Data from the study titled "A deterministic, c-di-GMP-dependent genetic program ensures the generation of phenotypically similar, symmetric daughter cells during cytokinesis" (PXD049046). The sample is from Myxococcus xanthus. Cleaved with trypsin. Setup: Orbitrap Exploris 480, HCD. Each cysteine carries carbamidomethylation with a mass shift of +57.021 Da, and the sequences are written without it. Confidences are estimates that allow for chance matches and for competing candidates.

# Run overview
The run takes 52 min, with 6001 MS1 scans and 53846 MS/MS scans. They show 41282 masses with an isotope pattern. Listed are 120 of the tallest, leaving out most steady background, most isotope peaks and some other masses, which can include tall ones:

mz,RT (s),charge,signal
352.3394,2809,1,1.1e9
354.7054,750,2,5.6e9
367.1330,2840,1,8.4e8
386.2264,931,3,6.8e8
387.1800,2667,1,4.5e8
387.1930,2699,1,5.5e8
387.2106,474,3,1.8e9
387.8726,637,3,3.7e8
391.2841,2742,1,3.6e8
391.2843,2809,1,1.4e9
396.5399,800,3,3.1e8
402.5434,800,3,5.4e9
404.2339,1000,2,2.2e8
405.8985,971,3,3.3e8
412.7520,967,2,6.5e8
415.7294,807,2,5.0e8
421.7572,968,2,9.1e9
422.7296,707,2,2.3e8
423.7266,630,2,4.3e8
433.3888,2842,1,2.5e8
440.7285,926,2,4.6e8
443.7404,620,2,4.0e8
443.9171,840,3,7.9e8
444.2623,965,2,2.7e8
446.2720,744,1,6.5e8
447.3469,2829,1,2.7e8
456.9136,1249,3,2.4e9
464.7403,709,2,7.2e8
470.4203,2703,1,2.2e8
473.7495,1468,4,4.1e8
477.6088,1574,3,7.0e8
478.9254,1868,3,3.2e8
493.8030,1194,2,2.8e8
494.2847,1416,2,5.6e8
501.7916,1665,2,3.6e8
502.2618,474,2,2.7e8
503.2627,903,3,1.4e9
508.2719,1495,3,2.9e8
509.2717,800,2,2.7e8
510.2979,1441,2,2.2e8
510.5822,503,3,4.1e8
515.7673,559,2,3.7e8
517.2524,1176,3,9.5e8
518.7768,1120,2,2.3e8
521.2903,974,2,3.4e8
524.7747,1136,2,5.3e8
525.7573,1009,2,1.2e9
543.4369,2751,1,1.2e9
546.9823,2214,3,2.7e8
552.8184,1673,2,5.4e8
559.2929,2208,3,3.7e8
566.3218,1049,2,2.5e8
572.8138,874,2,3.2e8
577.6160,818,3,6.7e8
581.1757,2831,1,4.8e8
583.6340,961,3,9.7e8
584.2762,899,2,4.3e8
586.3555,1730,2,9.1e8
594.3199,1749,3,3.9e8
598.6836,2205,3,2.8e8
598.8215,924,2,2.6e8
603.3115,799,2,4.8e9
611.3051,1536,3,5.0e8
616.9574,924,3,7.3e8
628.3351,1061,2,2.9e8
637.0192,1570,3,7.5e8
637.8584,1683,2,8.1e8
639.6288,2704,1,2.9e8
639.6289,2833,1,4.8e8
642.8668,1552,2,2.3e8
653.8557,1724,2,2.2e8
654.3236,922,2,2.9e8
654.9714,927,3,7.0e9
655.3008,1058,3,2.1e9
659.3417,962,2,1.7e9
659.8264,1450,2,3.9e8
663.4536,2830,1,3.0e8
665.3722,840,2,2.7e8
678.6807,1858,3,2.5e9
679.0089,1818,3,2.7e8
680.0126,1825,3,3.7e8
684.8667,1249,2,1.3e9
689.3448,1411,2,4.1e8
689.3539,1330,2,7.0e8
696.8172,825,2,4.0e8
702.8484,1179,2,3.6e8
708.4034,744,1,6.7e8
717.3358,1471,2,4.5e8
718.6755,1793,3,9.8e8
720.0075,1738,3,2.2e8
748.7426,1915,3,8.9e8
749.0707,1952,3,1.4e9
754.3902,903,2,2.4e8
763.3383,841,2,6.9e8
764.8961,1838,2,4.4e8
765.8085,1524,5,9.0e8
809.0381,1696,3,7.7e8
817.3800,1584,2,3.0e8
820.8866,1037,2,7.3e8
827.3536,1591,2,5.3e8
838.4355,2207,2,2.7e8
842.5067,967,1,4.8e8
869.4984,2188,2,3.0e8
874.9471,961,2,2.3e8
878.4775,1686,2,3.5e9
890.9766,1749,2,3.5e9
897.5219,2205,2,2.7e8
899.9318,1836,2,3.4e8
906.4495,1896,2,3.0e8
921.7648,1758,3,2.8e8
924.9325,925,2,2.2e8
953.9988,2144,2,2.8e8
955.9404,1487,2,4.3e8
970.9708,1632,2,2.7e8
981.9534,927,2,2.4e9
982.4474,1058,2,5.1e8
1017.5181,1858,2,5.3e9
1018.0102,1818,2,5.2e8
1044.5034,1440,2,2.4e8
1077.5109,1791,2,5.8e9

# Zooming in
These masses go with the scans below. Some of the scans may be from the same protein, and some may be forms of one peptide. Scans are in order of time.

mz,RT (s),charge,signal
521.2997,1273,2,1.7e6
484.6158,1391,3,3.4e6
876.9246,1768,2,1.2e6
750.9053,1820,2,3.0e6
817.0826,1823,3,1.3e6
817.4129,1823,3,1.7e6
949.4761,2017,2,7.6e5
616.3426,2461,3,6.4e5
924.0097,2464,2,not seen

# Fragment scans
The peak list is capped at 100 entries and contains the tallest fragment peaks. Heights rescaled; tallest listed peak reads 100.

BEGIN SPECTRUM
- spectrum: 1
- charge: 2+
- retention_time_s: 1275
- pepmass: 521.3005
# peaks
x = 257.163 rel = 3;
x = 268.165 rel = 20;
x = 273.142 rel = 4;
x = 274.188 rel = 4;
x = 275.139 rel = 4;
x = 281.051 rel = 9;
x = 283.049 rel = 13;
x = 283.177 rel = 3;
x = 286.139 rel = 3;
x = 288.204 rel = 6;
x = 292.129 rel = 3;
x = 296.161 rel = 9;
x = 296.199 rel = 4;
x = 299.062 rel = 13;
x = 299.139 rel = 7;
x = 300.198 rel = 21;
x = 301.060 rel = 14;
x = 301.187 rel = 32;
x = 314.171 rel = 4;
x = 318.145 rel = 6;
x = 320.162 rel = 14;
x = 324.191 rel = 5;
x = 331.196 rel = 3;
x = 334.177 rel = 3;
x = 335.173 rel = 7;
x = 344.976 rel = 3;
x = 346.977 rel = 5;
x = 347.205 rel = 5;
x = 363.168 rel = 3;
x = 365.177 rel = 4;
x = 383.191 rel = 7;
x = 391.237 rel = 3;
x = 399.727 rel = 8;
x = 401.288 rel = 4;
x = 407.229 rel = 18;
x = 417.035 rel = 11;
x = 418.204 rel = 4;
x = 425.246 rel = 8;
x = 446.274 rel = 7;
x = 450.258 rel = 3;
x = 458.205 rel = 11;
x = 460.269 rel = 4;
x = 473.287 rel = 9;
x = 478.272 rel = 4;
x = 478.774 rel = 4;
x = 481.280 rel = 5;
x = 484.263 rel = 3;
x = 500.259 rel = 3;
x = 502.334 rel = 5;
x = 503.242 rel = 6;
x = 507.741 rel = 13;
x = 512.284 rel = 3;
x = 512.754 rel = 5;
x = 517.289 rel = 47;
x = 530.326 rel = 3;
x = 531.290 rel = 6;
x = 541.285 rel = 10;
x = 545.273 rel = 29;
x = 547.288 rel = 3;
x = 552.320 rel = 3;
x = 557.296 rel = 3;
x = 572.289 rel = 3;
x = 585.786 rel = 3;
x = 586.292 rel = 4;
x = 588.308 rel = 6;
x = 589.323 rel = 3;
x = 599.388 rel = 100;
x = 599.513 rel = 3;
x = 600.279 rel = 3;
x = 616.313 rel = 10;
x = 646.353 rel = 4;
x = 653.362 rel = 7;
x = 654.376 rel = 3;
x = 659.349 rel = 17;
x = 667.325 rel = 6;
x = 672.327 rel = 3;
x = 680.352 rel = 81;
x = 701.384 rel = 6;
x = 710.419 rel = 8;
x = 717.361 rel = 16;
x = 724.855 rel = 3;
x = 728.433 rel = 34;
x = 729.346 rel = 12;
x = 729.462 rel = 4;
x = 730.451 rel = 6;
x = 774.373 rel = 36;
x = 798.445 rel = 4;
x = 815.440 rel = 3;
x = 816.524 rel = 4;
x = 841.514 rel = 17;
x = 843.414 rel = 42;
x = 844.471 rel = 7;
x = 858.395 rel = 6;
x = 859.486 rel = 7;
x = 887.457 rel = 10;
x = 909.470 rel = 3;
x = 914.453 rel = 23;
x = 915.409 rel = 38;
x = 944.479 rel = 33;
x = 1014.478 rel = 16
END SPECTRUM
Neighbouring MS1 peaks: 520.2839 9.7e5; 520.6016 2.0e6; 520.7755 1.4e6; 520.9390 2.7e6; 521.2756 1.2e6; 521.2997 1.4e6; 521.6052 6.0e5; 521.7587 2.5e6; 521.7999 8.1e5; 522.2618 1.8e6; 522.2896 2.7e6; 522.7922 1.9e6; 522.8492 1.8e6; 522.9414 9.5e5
Hits:
1) EAIEPTLLR	secure
Peaks accounted for: y2+ = 288.204; b3-H2O+ = 296.161; y5++ = 300.198; b3+ = 314.171; y3+ = 401.288; y4+ = 502.334; y5+ = 599.388; y6-H2O+ = 710.419; y6+ = 728.433; y7+ = 841.514
Apparently also in the isolation window: ILYGVVGEGMGHATR/3 at m/z 520.60, with y3+ = 347.205; y4+ = 484.263; y5+ = 541.285; y6+ = 672.327; y7+ = 729.346; y9+ = 915.409; y10+ = 1014.478

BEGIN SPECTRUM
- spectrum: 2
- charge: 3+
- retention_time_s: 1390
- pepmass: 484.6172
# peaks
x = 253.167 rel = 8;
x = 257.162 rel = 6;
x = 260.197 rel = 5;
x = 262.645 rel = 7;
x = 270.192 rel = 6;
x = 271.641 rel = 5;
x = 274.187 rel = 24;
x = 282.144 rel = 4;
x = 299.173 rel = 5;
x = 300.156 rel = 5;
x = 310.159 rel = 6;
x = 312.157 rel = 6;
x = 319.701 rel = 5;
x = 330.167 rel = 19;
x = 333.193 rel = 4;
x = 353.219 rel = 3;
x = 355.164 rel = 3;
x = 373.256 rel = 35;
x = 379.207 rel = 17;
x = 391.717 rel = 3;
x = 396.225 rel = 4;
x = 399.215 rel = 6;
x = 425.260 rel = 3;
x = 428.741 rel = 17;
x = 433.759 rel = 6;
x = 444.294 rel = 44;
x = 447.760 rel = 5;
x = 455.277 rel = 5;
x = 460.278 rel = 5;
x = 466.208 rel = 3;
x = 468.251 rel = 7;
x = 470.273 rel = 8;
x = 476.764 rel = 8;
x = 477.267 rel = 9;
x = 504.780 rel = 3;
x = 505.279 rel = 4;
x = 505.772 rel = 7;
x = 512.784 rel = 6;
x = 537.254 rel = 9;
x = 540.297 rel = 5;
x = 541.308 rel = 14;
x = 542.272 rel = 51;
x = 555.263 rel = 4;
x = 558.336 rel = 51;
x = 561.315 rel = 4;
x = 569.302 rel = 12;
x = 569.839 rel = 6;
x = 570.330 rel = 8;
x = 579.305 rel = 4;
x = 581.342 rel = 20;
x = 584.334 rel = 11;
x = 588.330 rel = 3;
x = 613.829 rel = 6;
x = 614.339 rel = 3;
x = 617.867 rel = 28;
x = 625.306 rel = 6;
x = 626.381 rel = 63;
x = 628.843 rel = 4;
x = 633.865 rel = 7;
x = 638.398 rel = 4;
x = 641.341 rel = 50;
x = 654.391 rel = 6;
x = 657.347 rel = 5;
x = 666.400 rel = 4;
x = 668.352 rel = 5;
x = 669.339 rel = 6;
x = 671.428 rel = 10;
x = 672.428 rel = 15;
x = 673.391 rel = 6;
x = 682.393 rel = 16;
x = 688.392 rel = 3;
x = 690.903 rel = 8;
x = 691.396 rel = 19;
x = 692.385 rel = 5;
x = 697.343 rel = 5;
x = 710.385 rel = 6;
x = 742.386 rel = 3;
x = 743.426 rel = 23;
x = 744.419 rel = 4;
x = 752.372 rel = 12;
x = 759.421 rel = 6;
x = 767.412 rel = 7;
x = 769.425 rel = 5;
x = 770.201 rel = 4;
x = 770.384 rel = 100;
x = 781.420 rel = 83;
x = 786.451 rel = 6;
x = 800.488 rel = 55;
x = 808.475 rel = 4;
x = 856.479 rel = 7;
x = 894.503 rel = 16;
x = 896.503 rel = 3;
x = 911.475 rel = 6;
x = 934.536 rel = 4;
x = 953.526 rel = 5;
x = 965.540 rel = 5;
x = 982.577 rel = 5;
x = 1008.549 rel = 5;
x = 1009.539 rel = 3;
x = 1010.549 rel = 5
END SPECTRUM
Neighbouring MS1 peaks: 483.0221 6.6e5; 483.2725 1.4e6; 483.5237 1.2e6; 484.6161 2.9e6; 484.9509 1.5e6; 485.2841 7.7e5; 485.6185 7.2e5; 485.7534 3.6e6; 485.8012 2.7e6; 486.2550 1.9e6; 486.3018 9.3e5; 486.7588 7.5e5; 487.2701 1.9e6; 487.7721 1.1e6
Hits:
1) AELRPVDLNAVVR	secure
Peaks accounted for: y2-NH3+ = 257.162; y2+ = 274.187; int LNA = 299.173; int PVD = 312.157; y3+ = 373.256; y4+ = 444.294; b8++ = 447.760; b4+ = 470.273; b9++ = 504.780; b10++ = 540.297; y5-NH3+ = 541.308; y5+ = 558.336; y10++ = 569.839; y11-NH3++ = 617.867; y11++ = 626.381; a6+ = 638.398; y6-NH3+ = 654.391; b6+ = 666.400; y6+ = 671.428; y12-NH3++ = 682.393; y12++ = 690.903; y7-NH3+ = 769.425; b7+ = 781.420; y7+ = 786.451; b8+ = 894.503; y9-NH3+ = 965.540; y9+ = 982.577; b9+ = 1008.549

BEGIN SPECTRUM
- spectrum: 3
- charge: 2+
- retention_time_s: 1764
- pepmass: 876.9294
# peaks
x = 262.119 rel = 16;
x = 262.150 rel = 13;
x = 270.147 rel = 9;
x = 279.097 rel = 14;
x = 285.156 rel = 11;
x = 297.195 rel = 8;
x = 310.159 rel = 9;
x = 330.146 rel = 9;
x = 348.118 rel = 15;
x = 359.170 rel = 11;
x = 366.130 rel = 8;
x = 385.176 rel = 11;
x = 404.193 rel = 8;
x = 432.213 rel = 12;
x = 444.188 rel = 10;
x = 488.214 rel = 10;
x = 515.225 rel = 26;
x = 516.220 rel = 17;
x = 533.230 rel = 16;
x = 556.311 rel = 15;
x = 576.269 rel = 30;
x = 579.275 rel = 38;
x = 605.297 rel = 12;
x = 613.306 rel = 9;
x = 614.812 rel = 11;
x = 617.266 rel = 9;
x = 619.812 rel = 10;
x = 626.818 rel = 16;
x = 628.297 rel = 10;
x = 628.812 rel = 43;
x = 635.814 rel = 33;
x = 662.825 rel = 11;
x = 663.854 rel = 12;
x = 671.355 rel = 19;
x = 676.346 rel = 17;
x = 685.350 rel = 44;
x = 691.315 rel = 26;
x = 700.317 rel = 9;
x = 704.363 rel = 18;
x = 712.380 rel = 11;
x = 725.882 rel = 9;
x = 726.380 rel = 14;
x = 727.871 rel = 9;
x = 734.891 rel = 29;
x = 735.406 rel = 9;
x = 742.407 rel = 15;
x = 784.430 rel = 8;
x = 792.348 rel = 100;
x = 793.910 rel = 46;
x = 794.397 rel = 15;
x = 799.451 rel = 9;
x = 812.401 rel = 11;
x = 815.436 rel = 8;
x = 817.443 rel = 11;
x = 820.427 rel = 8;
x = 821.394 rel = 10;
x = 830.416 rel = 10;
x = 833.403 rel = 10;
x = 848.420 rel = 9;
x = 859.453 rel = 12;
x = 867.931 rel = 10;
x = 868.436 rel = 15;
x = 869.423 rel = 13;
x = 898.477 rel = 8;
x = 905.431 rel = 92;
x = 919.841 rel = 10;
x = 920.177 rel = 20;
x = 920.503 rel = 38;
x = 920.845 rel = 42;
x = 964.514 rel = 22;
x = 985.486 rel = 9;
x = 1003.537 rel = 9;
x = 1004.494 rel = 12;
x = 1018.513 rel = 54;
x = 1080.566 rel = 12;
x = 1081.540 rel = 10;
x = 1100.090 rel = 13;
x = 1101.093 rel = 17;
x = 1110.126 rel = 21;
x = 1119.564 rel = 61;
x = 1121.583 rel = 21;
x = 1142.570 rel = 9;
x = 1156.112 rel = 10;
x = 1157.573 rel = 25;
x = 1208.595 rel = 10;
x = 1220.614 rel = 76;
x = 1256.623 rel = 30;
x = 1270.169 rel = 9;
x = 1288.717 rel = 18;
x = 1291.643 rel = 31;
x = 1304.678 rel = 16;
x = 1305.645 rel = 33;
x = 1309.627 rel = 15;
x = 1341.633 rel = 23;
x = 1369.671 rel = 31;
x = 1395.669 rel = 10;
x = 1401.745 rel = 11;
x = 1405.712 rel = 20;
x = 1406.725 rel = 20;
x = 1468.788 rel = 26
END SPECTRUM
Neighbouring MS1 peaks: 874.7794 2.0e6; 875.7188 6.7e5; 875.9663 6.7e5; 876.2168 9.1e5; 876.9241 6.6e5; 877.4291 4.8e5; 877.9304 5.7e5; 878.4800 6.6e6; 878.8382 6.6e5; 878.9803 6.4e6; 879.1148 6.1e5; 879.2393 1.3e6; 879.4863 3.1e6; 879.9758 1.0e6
Hits:
1) EAFNATTLITDAENSR	probable
Peaks accounted for: y2+ = 262.150; b3-H2O+ = 330.146; y3-NH3+ = 359.170; int AFNA = 404.193; b4-H2O+ = 444.188; y4-NH3+ = 488.214; b5-H2O+ = 515.225; b5+ = 533.230; y5+ = 576.269; b6-NH3+ = 617.266; y7+ = 792.348; y15++ = 812.401; b8-H2O+ = 830.416; b8+ = 848.420; p-H2O++ = 867.931; p-H2O++ isotope = 868.436; y8+ = 905.431; y9+ = 1018.513; y10+ = 1119.564; y11+ = 1220.614; y12+ = 1291.643

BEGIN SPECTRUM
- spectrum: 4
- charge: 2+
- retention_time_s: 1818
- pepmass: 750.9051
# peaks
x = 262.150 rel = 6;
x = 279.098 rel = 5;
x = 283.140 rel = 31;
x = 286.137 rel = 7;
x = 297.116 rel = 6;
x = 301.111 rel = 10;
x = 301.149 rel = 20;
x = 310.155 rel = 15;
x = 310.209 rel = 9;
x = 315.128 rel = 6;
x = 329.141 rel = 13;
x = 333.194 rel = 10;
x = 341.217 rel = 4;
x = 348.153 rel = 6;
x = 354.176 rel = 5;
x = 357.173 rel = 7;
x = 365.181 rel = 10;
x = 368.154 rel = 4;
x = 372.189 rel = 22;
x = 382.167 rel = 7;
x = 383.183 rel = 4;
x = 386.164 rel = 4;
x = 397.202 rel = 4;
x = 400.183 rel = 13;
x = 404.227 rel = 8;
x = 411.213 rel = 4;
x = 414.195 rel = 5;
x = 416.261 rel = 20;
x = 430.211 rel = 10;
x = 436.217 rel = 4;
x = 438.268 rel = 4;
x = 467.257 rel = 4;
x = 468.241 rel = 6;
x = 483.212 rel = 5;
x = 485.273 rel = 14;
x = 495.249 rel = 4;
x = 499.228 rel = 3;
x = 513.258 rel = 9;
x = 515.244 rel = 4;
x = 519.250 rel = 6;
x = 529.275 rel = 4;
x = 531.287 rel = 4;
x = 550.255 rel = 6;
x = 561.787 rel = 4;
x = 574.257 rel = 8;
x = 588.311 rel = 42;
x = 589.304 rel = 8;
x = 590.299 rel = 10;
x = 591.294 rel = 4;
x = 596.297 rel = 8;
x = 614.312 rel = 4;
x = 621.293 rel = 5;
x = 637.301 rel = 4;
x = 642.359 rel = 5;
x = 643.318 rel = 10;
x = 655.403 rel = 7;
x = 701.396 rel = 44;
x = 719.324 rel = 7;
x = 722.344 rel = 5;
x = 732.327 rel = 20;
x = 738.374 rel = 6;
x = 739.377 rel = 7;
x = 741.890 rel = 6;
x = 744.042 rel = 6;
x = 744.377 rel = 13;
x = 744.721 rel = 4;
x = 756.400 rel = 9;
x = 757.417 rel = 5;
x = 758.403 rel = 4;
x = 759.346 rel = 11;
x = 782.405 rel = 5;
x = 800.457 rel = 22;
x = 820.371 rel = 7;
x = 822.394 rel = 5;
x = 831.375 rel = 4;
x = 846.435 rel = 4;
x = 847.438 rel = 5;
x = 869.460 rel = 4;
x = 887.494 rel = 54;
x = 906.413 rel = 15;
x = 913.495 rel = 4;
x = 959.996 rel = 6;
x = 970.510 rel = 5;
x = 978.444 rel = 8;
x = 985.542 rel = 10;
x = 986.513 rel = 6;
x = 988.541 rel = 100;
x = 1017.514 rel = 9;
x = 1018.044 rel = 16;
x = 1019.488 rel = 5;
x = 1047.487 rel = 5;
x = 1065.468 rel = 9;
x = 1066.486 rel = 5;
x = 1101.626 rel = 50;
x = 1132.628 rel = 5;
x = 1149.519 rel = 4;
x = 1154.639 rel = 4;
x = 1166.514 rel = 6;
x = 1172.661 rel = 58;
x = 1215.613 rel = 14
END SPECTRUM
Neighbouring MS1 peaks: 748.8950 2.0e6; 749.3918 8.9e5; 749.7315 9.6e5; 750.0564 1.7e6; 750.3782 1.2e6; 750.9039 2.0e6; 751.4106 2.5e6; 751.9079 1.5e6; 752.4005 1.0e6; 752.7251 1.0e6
Hits:
1) GDGVALTSVLGDGLAR	secure
Peaks accounted for: int LGD = 286.137; a4+ = 301.149; b4+ = 329.141; int GVAL = 341.217; a5+ = 372.189; b5-H2O+ = 382.167; b5+ = 400.183; y4+ = 416.261; a6+ = 485.273; b6-H2O+ = 495.249; b6+ = 513.258; y5+ = 531.287; y6+ = 588.311; b7-H2O+ = 596.297; b7+ = 614.312; y7+ = 701.396; p-H2O++ = 741.890; b9-H2O+ = 782.405; y8+ = 800.457; y9+ = 887.494; b10+ = 913.495; b11+ = 970.510; y10+ = 988.541; y11+ = 1101.626; y12-H2O+ = 1154.639; y12+ = 1172.661

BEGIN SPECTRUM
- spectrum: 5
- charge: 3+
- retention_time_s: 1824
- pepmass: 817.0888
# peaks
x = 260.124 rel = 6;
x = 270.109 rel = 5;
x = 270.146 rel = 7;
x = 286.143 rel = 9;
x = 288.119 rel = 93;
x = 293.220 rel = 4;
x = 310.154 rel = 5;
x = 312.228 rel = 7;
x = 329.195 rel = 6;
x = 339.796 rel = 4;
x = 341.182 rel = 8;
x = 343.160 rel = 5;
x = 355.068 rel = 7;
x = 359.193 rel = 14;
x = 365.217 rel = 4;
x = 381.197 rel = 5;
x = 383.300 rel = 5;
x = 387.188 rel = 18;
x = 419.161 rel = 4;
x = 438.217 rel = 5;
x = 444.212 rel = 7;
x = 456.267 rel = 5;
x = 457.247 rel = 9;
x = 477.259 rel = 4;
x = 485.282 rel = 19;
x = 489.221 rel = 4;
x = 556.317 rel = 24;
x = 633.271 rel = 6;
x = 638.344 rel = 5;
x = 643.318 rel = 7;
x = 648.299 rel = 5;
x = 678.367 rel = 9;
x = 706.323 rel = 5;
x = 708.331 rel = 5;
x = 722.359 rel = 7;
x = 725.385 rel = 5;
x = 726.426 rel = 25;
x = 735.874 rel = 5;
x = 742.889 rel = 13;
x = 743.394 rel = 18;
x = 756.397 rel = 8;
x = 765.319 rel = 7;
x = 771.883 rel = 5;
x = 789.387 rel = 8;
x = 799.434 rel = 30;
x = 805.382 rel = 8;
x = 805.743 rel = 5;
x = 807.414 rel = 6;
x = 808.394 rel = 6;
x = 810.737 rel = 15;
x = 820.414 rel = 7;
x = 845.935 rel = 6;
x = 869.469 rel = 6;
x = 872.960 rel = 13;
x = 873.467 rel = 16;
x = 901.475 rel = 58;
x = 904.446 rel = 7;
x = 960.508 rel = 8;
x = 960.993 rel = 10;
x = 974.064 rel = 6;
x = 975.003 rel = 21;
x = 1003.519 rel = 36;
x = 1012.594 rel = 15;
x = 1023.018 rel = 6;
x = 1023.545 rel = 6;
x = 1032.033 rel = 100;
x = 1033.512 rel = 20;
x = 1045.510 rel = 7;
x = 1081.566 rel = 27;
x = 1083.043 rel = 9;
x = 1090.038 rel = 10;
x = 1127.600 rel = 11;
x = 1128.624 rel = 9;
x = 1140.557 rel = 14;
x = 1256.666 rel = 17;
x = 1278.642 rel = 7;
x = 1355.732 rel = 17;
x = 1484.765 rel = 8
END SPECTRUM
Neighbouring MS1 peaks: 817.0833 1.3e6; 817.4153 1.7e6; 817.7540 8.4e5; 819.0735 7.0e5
Hits:
1) TGEVGGFGFLEVEDTGKGIAPNVR	probable
Peaks accounted for: a3+ = 260.124; b3-H2O+ = 270.109; y5-NH3++ = 270.146; b3+ = 288.119; int GEVG = 343.160; a4+ = 359.193; b4+ = 387.188; b5+ = 444.212; y9++ = 456.267; y4+ = 485.282; y5+ = 556.317; b7+ = 648.299; y13++ = 678.367; y7+ = 726.426; y14++ = 742.889; y14++ isotope = 743.394; y15++ = 799.434; y16++ = 872.960; y16++ isotope = 873.467; y17++ = 901.475; y18++ = 975.003; y19++ = 1003.519; y10+ = 1012.594; y20-H2O++ = 1023.018; y20++ = 1032.033; y21++ = 1081.566; y11+ = 1127.600; y12+ = 1256.666; y13+ = 1355.732; y14+ = 1484.765

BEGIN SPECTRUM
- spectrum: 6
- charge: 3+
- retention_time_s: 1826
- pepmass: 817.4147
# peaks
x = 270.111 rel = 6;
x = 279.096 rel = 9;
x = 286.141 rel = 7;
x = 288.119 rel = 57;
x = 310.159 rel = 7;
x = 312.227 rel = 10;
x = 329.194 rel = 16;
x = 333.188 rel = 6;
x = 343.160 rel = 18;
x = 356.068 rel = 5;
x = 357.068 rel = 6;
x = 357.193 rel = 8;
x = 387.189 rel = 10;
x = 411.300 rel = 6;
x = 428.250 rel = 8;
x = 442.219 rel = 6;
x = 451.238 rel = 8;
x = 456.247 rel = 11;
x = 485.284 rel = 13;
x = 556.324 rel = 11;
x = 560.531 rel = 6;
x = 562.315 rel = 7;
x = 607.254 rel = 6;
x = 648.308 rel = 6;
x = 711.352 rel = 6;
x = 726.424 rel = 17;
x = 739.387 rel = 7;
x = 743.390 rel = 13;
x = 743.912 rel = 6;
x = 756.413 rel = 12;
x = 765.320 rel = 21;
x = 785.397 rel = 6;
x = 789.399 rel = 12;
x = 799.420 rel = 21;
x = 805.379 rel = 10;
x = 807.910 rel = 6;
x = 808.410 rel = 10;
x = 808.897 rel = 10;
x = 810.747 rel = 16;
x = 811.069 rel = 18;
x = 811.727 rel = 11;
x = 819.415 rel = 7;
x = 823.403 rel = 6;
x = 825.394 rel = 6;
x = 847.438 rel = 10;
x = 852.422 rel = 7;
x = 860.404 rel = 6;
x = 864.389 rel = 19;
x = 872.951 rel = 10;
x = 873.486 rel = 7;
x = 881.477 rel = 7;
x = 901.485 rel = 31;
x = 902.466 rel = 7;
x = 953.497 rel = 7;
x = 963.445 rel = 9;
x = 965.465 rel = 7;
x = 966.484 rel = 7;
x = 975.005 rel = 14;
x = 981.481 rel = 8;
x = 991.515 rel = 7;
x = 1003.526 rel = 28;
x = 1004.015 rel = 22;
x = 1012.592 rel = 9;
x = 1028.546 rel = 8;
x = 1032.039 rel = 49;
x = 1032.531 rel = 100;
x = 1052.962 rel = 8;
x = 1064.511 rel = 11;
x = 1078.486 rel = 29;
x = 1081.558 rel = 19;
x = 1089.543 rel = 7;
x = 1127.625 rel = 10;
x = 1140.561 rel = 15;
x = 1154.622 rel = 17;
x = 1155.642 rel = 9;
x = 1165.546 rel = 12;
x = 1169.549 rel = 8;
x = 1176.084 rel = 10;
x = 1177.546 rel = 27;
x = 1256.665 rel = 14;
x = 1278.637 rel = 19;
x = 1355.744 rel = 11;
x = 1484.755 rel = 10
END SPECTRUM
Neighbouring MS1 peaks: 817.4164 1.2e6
Hits:
1) TGEVGGFGFLEVEDTGKGIAPNVR picked at isotope +1	secure
Peaks accounted for: b3-H2O+ = 270.111; int GEV = 286.141; b3+ = 288.119; int GEVG = 343.160; b4+ = 387.189; y4+ = 485.284; y5+ = 556.324; b7+ = 648.308; y7+ = 726.424; y15++ = 799.420; p-H2O+++ = 811.069; y16++ = 872.951; y17++ = 901.485; b10+ = 965.465; y18-NH3++ = 966.484; y18++ = 975.005; y19++ = 1003.526; y10+ = 1012.592; y20++ = 1032.039; y21++ = 1081.558; y11+ = 1127.625; y12+ = 1256.665; y13+ = 1355.744; y14+ = 1484.755

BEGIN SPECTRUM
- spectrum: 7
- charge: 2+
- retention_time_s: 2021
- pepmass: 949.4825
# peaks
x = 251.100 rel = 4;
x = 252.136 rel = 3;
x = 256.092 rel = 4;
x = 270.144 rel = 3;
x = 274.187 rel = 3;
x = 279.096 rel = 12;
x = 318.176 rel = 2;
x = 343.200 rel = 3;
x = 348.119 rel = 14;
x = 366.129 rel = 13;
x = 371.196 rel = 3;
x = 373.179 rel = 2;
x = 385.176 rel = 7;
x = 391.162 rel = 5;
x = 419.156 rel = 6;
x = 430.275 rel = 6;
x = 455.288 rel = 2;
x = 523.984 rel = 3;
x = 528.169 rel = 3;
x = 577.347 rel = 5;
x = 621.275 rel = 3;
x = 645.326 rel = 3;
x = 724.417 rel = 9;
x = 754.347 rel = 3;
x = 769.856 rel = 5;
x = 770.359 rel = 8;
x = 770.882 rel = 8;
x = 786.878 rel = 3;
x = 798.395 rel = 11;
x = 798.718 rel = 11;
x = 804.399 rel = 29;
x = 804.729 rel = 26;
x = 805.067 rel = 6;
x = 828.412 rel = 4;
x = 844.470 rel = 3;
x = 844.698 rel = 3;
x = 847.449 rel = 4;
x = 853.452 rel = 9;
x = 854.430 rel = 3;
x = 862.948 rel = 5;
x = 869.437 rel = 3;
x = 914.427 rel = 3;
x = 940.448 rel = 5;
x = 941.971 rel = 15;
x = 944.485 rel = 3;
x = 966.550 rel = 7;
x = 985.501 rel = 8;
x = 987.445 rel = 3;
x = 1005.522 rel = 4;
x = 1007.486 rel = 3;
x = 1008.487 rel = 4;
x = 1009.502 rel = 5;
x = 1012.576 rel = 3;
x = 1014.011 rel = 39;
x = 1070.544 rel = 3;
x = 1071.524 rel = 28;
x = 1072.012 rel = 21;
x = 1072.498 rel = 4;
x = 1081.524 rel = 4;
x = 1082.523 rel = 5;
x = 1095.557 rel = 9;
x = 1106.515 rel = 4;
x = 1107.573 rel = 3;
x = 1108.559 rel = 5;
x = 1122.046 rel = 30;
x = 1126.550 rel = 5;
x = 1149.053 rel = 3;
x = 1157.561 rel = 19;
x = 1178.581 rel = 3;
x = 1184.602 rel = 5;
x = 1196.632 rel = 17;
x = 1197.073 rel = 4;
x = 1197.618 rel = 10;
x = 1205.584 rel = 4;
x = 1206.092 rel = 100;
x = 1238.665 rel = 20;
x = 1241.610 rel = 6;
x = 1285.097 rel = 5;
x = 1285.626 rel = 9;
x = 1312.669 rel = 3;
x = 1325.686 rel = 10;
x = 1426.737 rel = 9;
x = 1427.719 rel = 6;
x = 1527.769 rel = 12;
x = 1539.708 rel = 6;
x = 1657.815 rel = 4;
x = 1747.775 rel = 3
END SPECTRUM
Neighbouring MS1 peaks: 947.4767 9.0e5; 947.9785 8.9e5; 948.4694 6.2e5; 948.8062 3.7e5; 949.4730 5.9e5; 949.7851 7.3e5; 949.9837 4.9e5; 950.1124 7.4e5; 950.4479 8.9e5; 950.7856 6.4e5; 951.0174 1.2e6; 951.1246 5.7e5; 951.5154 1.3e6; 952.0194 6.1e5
Hits:
1) AAVETTETELEFFGVVR	probable
Peaks accounted for: y2+ = 274.187; a4+ = 343.200; b4+ = 371.196; y4+ = 430.275; y5+ = 577.347; y6+ = 724.417; y7+ = 853.452; y15-H2O++ = 869.437; b9-H2O+ = 914.427; y8+ = 966.550; y10+ = 1196.632; y11+ = 1325.686; y12+ = 1426.737; y13+ = 1527.769

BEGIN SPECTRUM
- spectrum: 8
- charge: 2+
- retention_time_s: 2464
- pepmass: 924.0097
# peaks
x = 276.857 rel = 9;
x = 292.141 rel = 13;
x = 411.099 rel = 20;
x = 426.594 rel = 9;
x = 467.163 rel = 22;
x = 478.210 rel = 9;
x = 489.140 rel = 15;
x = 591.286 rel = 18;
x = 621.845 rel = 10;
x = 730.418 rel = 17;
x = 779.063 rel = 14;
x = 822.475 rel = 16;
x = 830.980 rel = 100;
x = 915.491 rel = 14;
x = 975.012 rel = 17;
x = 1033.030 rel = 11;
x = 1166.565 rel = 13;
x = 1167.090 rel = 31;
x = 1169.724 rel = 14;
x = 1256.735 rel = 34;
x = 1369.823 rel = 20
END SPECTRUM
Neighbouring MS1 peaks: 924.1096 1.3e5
Hits:
1) ADPGHLSQVVLALVSNAR	uncertain
Peaks accounted for: int PGH = 292.141; b5+ = 478.210; b6+ = 591.286; y7+ = 730.418; y16-NH3++ = 822.475; y16++ = 830.980; p-NH3++ = 915.491; y12+ = 1256.735; y13+ = 1369.823

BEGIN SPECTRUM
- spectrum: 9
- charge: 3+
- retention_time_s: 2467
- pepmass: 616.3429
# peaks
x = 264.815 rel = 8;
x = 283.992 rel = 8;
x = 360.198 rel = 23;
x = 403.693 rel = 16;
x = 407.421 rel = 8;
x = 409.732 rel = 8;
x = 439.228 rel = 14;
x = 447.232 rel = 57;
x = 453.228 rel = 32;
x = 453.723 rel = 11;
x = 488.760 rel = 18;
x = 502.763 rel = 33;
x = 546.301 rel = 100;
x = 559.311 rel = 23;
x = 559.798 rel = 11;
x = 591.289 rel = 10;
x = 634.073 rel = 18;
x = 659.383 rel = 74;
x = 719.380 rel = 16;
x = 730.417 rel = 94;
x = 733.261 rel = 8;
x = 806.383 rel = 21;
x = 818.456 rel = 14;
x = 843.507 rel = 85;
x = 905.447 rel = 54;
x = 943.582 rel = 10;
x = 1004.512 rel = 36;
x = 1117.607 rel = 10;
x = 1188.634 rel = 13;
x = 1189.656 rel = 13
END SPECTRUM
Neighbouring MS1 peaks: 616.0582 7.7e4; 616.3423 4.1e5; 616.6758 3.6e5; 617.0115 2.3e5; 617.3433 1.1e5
Hits:
1) ADPGHLSQVVLALVSNAR	secure
Peaks accounted for: y3+ = 360.198; b8++ = 403.693; y4+ = 447.232; b9++ = 453.228; b10++ = 502.763; y5+ = 546.301; b11++ = 559.311; b6+ = 591.289; y6+ = 659.383; y7+ = 730.417; b8+ = 806.383; y8+ = 843.507; b9+ = 905.447; b10+ = 1004.512; b11+ = 1117.607; b12+ = 1188.634

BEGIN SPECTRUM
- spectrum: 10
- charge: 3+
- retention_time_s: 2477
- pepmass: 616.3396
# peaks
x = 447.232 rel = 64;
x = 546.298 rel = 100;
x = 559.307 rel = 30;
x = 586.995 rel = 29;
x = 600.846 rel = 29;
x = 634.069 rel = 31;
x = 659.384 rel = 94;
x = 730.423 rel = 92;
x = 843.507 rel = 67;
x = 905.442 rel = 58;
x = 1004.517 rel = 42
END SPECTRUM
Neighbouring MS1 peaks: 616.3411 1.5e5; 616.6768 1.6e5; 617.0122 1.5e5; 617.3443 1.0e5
The same precursor as scan 9 and at about the same time. Shared peaks include scan 9's b9+, b10+, b11++, y4+, y5+, y6+, y7+ and y8+.
Hits:
1) ADPGHLSQVVLALVSNAR	probable
Peaks accounted for: y4+ = 447.232; y5+ = 546.298; b11++ = 559.307; y6+ = 659.384; y7+ = 730.423; y8+ = 843.507; b9+ = 905.442; b10+ = 1004.517

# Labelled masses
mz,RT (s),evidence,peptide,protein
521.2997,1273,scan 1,EAIEPTLLR,Type I restriction enzyme R protein N-terminal domain-containing protein (Q1CXF8)
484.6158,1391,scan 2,AELRPVDLNAVVR,histidine kinase (Q1D408)
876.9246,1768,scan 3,EAFNATTLITDAENSR,Type I restriction enzyme R protein N-terminal domain-containing protein (Q1CXF8)
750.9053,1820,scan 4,GDGVALTSVLGDGLAR,histidine kinase (Q1D408)
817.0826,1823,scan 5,TGEVGGFGFLEVEDTGKGIAPNVR,histidine kinase (Q1D408)
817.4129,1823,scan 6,TGEVGGFGFLEVEDTGKGIAPNVR picked at isotope +1,histidine kinase (Q1D408)
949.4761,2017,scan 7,AAVETTETELEFFGVVR,Type I restriction enzyme R protein N-terminal domain-containing protein (Q1CXF8)
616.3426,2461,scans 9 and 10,ADPGHLSQVVLALVSNAR,histidine kinase (Q1D408)
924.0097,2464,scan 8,ADPGHLSQVVLALVSNAR (uncertain),"histidine kinase (Q1D408), if the peptide is right"

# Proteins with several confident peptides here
- Scans 1, 3 and 7: 3 peptides of Type I restriction enzyme R protein N-terminal domain-containing protein (MXAN_6798, Q1CXF8). These scans cover residues 163-178, 227-235 and 290-306 of its 430 residues.
- Scans 2, 4, 5, 6, 9 and 10: 4 peptides of histidine kinase (MXAN_4444, Q1D408). These scans cover residues 464-476, 488-503, 506-523 and 538-561 of its 615 residues. Scan 8 may belong here too.